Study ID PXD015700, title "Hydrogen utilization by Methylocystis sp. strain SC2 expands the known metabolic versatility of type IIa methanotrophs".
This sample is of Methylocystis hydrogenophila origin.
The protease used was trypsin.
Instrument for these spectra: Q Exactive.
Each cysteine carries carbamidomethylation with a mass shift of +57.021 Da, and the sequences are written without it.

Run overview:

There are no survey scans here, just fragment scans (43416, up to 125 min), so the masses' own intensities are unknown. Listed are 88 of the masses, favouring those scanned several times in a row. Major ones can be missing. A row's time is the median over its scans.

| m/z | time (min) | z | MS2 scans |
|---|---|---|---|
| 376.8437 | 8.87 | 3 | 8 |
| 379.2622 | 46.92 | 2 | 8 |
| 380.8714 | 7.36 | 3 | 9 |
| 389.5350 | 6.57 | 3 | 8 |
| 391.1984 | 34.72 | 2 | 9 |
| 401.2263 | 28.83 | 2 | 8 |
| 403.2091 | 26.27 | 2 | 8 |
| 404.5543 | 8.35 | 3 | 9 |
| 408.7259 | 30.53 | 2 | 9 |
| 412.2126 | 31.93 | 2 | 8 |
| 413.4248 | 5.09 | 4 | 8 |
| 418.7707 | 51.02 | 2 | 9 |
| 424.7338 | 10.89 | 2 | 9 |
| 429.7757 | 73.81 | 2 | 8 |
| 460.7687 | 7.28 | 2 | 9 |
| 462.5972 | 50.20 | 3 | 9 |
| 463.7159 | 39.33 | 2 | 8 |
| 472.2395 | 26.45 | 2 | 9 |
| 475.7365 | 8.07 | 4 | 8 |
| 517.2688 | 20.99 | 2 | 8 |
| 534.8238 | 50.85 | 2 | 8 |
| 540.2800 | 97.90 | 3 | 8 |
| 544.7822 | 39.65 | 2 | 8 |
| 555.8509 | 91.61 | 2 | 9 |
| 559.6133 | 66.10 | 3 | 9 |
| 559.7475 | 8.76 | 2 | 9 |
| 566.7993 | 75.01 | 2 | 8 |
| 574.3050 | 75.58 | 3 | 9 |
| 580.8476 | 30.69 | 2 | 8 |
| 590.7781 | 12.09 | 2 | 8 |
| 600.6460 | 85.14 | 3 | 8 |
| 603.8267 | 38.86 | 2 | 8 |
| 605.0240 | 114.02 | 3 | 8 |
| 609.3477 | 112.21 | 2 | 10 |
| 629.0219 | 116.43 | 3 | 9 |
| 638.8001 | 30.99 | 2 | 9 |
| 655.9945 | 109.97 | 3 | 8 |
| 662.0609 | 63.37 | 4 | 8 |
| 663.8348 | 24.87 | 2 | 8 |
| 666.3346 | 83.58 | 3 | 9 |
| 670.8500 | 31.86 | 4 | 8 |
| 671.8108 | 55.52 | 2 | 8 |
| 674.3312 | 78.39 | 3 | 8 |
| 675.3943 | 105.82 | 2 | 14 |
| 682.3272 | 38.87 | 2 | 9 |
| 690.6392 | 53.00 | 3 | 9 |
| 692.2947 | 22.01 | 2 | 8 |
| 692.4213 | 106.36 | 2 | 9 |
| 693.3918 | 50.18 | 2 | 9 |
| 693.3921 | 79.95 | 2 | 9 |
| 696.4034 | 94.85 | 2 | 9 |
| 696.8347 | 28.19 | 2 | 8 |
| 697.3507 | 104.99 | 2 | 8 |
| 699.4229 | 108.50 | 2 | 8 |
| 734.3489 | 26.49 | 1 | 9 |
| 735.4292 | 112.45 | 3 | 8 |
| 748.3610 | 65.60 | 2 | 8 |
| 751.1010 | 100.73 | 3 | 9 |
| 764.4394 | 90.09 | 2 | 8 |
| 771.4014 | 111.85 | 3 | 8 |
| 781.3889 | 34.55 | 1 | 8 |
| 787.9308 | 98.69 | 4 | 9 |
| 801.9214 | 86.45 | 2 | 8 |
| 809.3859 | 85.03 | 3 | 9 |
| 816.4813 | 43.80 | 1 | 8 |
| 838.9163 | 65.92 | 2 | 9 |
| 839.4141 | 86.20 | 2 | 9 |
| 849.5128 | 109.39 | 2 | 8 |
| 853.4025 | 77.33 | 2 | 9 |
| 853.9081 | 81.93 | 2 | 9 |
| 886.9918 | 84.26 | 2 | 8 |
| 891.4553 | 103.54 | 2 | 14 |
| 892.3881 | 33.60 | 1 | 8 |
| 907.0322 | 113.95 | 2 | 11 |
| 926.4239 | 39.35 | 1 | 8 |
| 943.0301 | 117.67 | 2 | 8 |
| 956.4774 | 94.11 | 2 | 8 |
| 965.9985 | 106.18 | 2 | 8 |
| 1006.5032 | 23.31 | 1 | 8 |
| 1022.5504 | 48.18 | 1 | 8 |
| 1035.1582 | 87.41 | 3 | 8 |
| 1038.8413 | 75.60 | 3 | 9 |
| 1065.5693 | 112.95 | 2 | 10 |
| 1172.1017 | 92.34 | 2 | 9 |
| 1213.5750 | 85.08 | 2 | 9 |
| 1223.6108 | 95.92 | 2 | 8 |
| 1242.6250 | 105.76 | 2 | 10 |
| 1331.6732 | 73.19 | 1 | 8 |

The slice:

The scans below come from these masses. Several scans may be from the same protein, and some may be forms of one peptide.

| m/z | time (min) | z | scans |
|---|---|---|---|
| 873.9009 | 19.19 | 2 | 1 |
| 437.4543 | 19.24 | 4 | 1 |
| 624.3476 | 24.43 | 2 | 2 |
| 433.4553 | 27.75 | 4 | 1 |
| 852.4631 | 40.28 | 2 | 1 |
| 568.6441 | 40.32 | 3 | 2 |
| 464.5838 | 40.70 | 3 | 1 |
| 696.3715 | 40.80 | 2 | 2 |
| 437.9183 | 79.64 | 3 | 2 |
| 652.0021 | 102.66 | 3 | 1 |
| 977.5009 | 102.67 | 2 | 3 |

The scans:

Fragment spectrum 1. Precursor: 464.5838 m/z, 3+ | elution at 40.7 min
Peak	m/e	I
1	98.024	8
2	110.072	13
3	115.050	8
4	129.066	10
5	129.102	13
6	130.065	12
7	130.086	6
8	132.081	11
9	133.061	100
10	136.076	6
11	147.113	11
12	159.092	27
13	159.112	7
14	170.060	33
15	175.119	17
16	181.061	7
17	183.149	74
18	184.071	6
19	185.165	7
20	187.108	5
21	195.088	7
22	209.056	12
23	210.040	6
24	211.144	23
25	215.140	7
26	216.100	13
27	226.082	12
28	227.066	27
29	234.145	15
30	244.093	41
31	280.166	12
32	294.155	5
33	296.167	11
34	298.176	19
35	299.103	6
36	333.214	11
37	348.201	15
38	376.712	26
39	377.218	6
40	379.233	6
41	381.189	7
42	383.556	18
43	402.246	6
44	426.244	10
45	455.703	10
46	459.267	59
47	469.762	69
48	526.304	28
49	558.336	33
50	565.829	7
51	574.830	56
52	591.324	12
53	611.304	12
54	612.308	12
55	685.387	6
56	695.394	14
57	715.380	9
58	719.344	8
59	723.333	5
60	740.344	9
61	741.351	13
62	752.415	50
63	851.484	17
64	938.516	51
Marked peaks: y1 +R 175.119, y4 +GAV 402.246, y5 +G 459.267, y6 +V 558.336, y7 +H 695.394, y7^2 348.201, y8 +G 752.415, y8^2 376.712, y9 +V 851.484, y9^2 426.244, y10 +S 938.516, y10^2 469.762, y11^2 +I 526.304, y12^2 +P 574.830, y12^3 383.556, b2 +DQ 244.093, y12-18^2 565.829, b2-18 226.082, b2-17 227.066, a2 216.100, int(GG) 115.050, int(GA) 129.066, int(SV-28) 159.112, int(PI-28) 183.149, int(SV) 187.108, int(GH) 195.088, int(PI) 211.144, int(PIS-18) 280.166, int(VGH) 294.155, int(PIS) 298.176, int(SVGH) 381.189, int(PISVGH) 591.324, imm(H) 110.072
Hits:
- DQPISVGHVGGAVR (0.99)

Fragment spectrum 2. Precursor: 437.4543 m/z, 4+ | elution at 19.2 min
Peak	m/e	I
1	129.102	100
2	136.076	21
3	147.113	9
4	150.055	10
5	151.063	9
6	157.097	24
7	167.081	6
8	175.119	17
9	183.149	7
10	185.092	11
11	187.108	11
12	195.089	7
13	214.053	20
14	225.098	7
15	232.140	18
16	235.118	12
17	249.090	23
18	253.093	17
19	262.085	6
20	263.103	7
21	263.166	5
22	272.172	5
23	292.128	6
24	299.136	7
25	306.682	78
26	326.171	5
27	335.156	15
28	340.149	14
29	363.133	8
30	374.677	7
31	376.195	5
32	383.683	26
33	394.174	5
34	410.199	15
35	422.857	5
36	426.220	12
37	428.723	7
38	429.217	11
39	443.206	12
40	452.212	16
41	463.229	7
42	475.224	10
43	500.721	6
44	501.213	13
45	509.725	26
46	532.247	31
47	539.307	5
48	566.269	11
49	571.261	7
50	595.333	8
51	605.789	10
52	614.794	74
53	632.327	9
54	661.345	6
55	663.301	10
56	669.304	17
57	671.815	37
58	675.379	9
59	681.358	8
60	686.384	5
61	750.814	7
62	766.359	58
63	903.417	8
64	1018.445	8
Marked peaks: y1 +R 175.119, y2 +G 232.140, y5 +GGE 475.224, y6 +G 532.247, y7 +H 669.304, y7^2 335.156, y8 +P 766.359, y8^2 383.683, y9 +H 903.417, y9^2 452.212, y10 +D 1018.445, y10^2 509.725, y10^3 340.149, y11^2 +I 566.269, y12^2 +P 614.794, y12^3 410.199, y13^2 +N 671.815, b2 +GV 157.097, y8-18^2 374.677, y9-18^2 443.206, y10-18^2 500.721, y12-18^2 605.789, y13-17^2 663.301, b5-18 501.213, a2 129.102, int(HG) 195.089, int(DH-28) 225.098, int(HP) 235.118, int(TM(ox)) 249.090, int(DH) 253.093, int(M(ox)N) 262.085, int(PID) 326.171, int(TM(ox)N) 363.133, int(PIDH) 463.229
Hits:
- GVTM(ox)NPIDHPHGGGEGR (0.99)

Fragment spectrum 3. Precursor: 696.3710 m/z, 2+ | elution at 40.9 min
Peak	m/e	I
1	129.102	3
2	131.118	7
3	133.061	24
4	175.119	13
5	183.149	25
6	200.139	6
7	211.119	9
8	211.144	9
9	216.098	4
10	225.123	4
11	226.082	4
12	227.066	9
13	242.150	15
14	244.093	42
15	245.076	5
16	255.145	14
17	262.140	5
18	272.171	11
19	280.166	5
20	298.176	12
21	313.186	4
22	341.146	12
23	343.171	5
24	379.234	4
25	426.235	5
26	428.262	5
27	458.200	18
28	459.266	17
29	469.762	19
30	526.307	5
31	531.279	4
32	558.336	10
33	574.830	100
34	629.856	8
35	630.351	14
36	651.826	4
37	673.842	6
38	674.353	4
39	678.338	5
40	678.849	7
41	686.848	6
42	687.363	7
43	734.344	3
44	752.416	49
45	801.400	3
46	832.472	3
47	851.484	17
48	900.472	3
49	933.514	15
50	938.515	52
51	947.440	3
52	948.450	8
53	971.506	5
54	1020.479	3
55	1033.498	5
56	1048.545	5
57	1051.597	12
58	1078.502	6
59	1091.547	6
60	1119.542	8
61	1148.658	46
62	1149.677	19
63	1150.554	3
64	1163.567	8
The same neutral mass as scan 1, in a different charge state and at about the same time. Recurring here: that scan's y5, y6, y8, y9, y10, y10^2, y11^2 and y12^2.
Marked peaks: y1 +R 175.119, y5 459.266, y6 +V 558.336, y8 +GH 752.416, y9 +V 851.484, y10 +S 938.515, y10^2 469.762, y11 +I 1051.597, y11^2 526.307, y12 +P 1148.658, y12^2 574.830, b2 +DQ 244.093, b3 +P 341.146, y13-18^2 629.856, y13-17^2 630.351, b2-18 226.082, b2-17 227.066, a2 216.098, parent-18^2 687.363, int(PI-28) 183.149, int(PI) 211.144, int(PIS-18) 280.166, int(PIS) 298.176, int(QPIS) 426.235
Hits:
- DQPISVGHVGGAVR (0.99)
Looks chimeric with: ARDDTYLQGVPR (2+, m/z 695.86): y2 272.171, b3 343.171, y4 428.262, b4 458.200, y7 832.472, y8 933.514, b9 1020.479, y9 1048.545, b10 1119.542, y10 1163.567

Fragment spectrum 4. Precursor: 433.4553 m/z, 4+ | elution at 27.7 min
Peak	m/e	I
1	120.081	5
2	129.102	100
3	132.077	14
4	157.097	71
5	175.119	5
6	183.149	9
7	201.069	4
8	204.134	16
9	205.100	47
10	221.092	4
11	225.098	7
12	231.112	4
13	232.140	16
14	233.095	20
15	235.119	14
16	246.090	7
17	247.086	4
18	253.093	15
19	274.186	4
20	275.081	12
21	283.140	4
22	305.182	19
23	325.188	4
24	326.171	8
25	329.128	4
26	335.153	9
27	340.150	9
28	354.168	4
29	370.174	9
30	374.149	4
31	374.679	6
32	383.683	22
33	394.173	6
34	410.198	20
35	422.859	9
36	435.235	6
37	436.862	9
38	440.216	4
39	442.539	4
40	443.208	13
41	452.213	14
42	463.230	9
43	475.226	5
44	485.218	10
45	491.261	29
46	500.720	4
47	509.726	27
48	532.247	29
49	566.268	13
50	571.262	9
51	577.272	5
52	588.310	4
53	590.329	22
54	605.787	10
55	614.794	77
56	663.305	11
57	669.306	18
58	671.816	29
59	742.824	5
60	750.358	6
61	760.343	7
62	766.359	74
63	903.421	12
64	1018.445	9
Compared with scan 2, this peptide measures about 16.00 Da lighter. The peaks in common include scan 2's y9^2, y10, y10^2, y10^3, y11^2, y12^2, y12^3 and y13^2.
Marked peaks: y1 +R 175.119, y2 +G 232.140, y5 +GGE 475.226, y6 +G 532.247, y7 +H 669.306, y7^2 335.153, y8 +P 766.359, y8^2 383.683, y9 +H 903.421, y9^2 452.213, y10 +D 1018.445, y10^2 509.726, y10^3 340.150, y11^2 +I 566.268, y12^2 +P 614.794, y12^3 410.198, y13^2 +N 671.816, b2 +GV 157.097, y8-18^2 374.679, y9-18^2 443.208, y10-18^2 500.720, y12-18^2 605.787, y13-17^2 663.305, b5-18 485.218, a2 129.102, int(TM-28) 205.100, int(DH-28) 225.098, int(TM) 233.095, int(HP) 235.119, int(MN) 246.090, int(DH) 253.093, int(NPI) 325.188, int(PID) 326.171, int(NPID) 440.216, int(PIDH) 463.230
Hits:
- GVTMNPIDHPHGGGEGR (0.99)

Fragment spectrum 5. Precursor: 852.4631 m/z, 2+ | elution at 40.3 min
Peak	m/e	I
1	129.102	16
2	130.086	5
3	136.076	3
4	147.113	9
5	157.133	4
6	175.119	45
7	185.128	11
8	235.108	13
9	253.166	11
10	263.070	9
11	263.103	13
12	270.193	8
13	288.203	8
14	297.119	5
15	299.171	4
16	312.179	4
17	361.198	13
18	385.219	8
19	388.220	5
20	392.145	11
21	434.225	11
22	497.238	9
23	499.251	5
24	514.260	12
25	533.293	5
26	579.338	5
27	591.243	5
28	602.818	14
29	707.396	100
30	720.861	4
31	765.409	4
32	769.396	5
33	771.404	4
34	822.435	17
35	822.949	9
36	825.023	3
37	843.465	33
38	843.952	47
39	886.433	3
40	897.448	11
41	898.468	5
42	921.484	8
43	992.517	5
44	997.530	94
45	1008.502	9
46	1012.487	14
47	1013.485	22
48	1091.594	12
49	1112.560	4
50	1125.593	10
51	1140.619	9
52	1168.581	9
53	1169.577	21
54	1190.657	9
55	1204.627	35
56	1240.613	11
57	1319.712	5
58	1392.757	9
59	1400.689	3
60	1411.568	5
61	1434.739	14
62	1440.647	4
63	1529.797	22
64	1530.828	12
Marked peaks: y1 +R 175.119, y2 +H 312.179, y5 +PAV 579.338, y7 +GA 707.396, y8 +D 822.435, y9 +V 921.484, y10 +A 992.517, y11 +V 1091.594, y12 +V 1190.657, y13 +E 1319.712, y14 +D 1434.739, b2 +IR 270.193, b3 +D 385.219, b4 +E 514.260, b9 997.530, b11 +GA 1125.593, b14 +PAV 1392.757, b15 +H 1529.797, b15^2 765.409, b2-17 253.166, b4-17 497.238, b12-18 1204.627, b12-18^2 602.818, parent-18^2 843.465, parent-17^2 843.952
Hits:
- IRDEVVAVDGAPAVHR (0.99)

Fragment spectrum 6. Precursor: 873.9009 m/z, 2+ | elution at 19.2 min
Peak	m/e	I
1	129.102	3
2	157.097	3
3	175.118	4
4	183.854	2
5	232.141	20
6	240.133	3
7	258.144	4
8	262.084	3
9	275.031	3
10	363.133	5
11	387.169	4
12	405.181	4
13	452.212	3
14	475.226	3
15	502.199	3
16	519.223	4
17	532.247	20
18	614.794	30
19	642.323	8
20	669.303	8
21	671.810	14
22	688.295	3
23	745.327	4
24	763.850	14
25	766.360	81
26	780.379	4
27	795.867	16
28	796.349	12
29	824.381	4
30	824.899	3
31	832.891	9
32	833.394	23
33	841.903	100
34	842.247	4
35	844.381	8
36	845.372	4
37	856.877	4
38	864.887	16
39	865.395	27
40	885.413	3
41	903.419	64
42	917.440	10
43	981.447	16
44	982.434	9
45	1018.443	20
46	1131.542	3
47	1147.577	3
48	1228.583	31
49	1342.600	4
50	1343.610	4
The same neutral mass as scan 2, in a different charge state and at about the same time. Recurring here: scan 2's y6, y7, y8, y9, y9^2, y10, y12^2 and y13^2.
Marked peaks: y1 +R 175.118, y2 +G 232.141, y5 +GGE 475.226, y6 +G 532.247, y7 +H 669.303, y8 +P 766.360, y9 +H 903.419, y9^2 452.212, y10 +D 1018.443, y11 +I 1131.542, y12 +P 1228.583, y12^2 614.794, y13^2 +N 671.810, y14^2 +M(ox) 745.327, y15^2 +T 795.867, b2 +GV 157.097, b3 +T 258.144, b4 +M(ox) 405.181, b5 +N 519.223, b8 +PID 844.381, b9 +H 981.447, y9-18 885.413, b3-18 240.133, b4-18 387.169, b5-17 502.199, a2 129.102, parent-64^2 841.903, parent-18^2 864.887, parent-17^2 865.395, int(M(ox)N) 262.084, int(TM(ox)N) 363.133
Hits:
- GVTM(ox)NPIDHPHGGGEGR (0.99)

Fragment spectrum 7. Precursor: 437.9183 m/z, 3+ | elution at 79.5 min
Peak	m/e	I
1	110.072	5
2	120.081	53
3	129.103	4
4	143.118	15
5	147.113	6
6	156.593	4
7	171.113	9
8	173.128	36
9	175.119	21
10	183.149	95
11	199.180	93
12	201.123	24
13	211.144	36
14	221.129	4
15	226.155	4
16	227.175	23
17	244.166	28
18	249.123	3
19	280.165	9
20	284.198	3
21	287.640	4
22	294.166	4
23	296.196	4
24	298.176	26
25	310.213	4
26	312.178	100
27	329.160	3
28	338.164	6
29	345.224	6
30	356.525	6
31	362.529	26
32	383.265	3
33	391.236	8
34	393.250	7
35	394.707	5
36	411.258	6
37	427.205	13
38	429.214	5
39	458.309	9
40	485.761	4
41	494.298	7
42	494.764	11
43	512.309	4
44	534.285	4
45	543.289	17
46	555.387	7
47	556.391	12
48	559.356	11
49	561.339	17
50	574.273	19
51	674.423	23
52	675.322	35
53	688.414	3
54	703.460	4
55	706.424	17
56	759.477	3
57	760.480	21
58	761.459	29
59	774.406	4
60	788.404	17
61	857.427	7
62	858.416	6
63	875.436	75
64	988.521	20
Marked peaks: y1 +R 175.119, y2 +H 312.178, y2^2 156.593, y3 +D 427.205, y4 +F 574.273, y4^2 287.640, y5 +T 675.322, y5^2 338.164, y6 +L 788.404, y6^2 394.707, y7 +S 875.436, y8 +L 988.521, y8^2 494.764, y9^2 +P 543.289, y9^3 362.529, b2 +IL 227.175, y2-18 294.166, y5-18^2 329.160, y7-18 857.427, y7-17 858.416, y7-18^2 429.214, y8-18^2 485.761, y9-18^2 534.285, a2 199.180, int(LP-28) 183.149, int(LP) 211.144, int(TF-28) 221.129, int(TF) 249.123, int(PLS-18) 280.165, int(PLS) 298.176, int(LPLS) 411.258, int(PLSLT) 512.309, imm(H) 110.072, imm(F) 120.081
Hits:
- ILPLSLTFDHR (0.85)
- IIPLSLTFDHR (0.15)
The sequence fits with Ile and with Leu.
Looks chimeric with: LSLGLFPK (2+, m/z 437.77): y1 147.113, b2 201.123, y2 244.166, y3 391.236, y5 561.339, y6 674.423, y7 761.459

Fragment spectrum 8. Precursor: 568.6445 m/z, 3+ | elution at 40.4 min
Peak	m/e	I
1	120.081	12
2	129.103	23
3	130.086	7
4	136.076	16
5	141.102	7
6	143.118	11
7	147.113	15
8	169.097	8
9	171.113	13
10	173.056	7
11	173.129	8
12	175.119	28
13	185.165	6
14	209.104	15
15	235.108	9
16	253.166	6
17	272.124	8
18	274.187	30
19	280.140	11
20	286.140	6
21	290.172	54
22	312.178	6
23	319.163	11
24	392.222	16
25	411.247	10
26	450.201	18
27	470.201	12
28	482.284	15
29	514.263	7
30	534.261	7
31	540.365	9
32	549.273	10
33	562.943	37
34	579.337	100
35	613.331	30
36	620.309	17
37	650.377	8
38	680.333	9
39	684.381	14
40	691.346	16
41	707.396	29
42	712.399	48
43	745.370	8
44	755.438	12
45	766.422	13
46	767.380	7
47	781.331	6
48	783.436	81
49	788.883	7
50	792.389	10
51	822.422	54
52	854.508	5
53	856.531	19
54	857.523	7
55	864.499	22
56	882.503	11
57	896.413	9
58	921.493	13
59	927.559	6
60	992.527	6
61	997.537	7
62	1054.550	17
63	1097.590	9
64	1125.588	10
Same neutral mass as scan 5, at another charge and at about the same time. Recurring here: scan 5's b11, y1, y2, y5, y7, y8, y9 and y10.
Marked peaks: y1 +R 175.119, y2 +H 312.178, y3 +V 411.247, y4 +A 482.284, y5 +P 579.337, y5^2 290.172, y6 +A 650.377, y7 +G 707.396, y8 +D 822.422, y9 +V 921.493, y10 +A 992.527, b4 514.263, b5 +V 613.331, b6 +V 712.399, b7 +A 783.436, b7^2 392.222, b8 +V 882.503, b9 +D 997.537, b10 +G 1054.550, b11 +A 1125.588, b2-17 253.166, b8-18 864.499, a7 755.438, a8 854.508, a11 1097.590, int(AP-28) 141.102, int(VA-28) 143.118, int(AP) 169.097, int(VA) 171.113, int(DG) 173.056, int(VDG) 272.124, int(AVD) 286.140
Hits:
- IRDEVVAVDGAPAVHR (0.99)

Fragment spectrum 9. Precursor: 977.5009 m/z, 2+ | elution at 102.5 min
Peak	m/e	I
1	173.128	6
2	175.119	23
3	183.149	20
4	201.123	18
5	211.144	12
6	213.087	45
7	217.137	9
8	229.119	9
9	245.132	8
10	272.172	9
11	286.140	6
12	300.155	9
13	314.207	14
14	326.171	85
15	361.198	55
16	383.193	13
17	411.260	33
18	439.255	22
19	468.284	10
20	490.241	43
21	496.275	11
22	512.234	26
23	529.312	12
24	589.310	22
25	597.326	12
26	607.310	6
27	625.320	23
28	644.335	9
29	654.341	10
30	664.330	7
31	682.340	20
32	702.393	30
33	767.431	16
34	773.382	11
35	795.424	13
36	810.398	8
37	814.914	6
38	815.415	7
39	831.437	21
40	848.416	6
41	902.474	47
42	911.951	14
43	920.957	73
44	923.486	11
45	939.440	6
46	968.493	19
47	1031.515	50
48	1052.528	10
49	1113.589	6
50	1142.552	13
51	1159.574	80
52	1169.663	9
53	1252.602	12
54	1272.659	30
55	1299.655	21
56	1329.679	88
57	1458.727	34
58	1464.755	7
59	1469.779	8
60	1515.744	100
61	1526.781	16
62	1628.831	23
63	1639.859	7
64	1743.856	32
Marked peaks: y1 +R 175.119, y2 +W 361.198, y3 +E 490.241, y4 +V 589.310, y5 +L 702.393, y6 +E 831.437, y7 +A 902.474, y8 +E 1031.515, y9 +Q 1159.574, y10 +L 1272.659, y11 +G 1329.679, y12 +E 1458.727, y13 +G 1515.744, y14 +L 1628.831, y14^2 814.914, y15 +D 1743.856, y16^2 +P 920.957, b2 +LP 211.144, b3 +D 326.171, b4 +L 439.255, b5 +G 496.275, b6 +E 625.320, b7 +G 682.340, b8 +L 795.424, b9 +Q 923.486, b10 +E 1052.528, b12 +AE 1252.602, b14 +LV 1464.755, y9-17 1142.552, y16-18^2 911.951, b6-18 607.310, b7-18 664.330, a2 183.149, a4 411.260, a5 468.284, a6 597.326, a7 654.341, a8 767.431, parent-18^2 968.493, int(DL-28) 201.123, int(PD) 213.087, int(DL) 229.119, int(DLG) 286.140, int(LGE) 300.155, int(PDLG) 383.193, int(PDLGE) 512.234, y14^2 isotope 815.415
Hits:
- LPDLGEGLQEAELVEWR (0.99)

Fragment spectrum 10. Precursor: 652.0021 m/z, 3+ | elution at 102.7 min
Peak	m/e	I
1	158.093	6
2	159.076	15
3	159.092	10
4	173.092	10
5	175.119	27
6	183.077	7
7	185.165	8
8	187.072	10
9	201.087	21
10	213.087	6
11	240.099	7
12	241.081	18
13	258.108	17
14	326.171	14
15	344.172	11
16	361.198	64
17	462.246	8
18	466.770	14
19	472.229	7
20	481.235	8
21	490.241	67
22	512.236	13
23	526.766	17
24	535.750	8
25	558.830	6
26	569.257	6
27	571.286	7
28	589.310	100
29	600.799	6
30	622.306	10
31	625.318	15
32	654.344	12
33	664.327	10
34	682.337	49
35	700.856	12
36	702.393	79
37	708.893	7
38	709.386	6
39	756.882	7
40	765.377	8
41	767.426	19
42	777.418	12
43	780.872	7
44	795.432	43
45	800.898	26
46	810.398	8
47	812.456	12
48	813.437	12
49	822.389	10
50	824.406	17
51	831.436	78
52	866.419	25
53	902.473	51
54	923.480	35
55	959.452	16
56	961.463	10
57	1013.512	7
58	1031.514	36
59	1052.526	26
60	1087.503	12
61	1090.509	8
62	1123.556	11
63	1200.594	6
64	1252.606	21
Same neutral mass as scan 9, in a different charge state and at about the same time. Recurring here: that scan's y1, y2, y3, y4, y5, y6, y7 and y8.
Marked peaks: y1 +R 175.119, y2 +W 361.198, y3 +E 490.241, y4 +V 589.310, y5 +L 702.393, y6 +E 831.436, y7 +A 902.473, y8 +E 1031.514, b3 +LPD 326.171, b6 +LGE 625.318, b7 +G 682.337, b8 +L 795.432, b9 +Q 923.480, b10 +E 1052.526, b11 +A 1123.556, b12 +E 1252.606, y1-17 158.093, y2-17 344.172, y3-18 472.229, y8-18 1013.512, y9-18^2 571.286, b7-18 664.327, b8-18 777.418, a7 654.344, a8 767.426, int(EA-28) 173.092, int(EA-18) 183.077, int(EA) 201.087, int(PD) 213.087, int(QE-18) 240.099, int(QE) 258.108, int(PDLGE) 512.236, int(PDLGEG) 569.257, imm(W) 159.092
Hits:
- LPDLGEGLQEAELVEWR (0.95)
Looks chimeric with: DAQSSGDTIMAESLLQHAEHYFR (4+, m/z 652.31): b2 187.072, y4 622.306, y6 822.389, y7 959.452, y8 1087.503, y9 1200.594

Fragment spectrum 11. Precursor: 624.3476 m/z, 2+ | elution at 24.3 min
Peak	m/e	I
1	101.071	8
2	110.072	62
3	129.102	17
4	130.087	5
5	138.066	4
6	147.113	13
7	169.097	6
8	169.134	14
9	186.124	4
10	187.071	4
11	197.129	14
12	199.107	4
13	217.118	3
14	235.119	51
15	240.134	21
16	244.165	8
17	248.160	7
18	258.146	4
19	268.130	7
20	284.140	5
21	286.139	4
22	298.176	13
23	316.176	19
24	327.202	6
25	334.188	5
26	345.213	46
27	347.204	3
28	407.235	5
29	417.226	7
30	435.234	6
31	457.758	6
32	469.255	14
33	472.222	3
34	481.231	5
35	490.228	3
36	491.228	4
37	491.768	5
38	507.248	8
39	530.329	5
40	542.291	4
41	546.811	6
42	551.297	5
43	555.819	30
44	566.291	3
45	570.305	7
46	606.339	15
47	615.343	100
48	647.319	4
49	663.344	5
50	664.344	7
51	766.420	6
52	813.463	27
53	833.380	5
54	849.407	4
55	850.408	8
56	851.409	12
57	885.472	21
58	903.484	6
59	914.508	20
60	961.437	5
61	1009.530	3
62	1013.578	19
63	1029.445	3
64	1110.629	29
Marked peaks: y1 +K 147.113, y2 +T 248.160, y3 +P 345.213, y5 +GK 530.329, y7 +PW 813.463, y7^2 407.235, y8 +T 914.508, y8^2 457.758, y9 +V 1013.578, y10 +P 1110.629, y10^2 555.819, b2 +HP 235.119, b3 +V 334.188, b4 +T 435.234, b8 903.484, b10^2 +PT 551.297, y1-18 129.102, y1-17 130.087, y3-18 327.202, y10-18^2 546.811, b3-18 316.176, b4-18 417.226, b8-18 885.472, b9-18^2 491.768, b10-18^2 542.291, parent-18^2 615.343, int(PV-28) 169.134, int(GK) 186.124, int(PV) 197.129, int(TP) 199.107, int(PW) 284.140, int(PVT) 298.176, int(PWGK) 469.255, imm(H) 110.072
Hits:
- HPVTPWGKPTK (0.99)

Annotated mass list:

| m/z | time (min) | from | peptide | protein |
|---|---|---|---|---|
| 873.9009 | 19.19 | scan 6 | GVTM(ox)NPIDHPHGGGEGR | rplB |
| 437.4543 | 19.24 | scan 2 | GVTM(ox)NPIDHPHGGGEGR | rplB |
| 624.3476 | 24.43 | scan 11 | HPVTPWGKPTK | rplB |
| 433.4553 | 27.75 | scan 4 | GVTMNPIDHPHGGGEGR | rplB |
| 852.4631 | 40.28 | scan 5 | IRDEVVAVDGAPAVHR | Dihydrolipoamide acetyltransferase component of pyruvate dehydrogenase complex (A0A3G8M813) |
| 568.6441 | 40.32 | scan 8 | IRDEVVAVDGAPAVHR | Dihydrolipoamide acetyltransferase component of pyruvate dehydrogenase complex (A0A3G8M813) |
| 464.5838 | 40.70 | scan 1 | DQPISVGHVGGAVR | Dihydrolipoamide acetyltransferase component of pyruvate dehydrogenase complex (A0A3G8M813) |
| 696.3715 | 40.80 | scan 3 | DQPISVGHVGGAVR | Dihydrolipoamide acetyltransferase component of pyruvate dehydrogenase complex (A0A3G8M813) |
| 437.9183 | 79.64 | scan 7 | ILPLSLTFDHR | Dihydrolipoamide acetyltransferase component of pyruvate dehydrogenase complex (A0A3G8M813) |
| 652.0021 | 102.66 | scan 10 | LPDLGEGLQEAELVEWR | Dihydrolipoamide acetyltransferase component of pyruvate dehydrogenase complex (A0A3G8M813) |
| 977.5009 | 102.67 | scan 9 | LPDLGEGLQEAELVEWR | Dihydrolipoamide acetyltransferase component of pyruvate dehydrogenase complex (A0A3G8M813) |

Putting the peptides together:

- Scans 1, 3, 5, 7, 8, 9 and 10: 4 peptides of Dihydrolipoamide acetyltransferase component of pyruvate dehydrogenase complex (EHO51_11150, A0A3G8M813, Methylocystis rosea). These scans cover residues 6-22, 98-111 and 318-344 of its 366 residues.
- Scans 2, 4, 6 and 11: 2 peptides of Large ribosomal subunit protein uL2 (rplB, A0ABX6EJS1, Methylocystis rosea). These scans cover residues 222-238 and 244-254 of its 279 residues.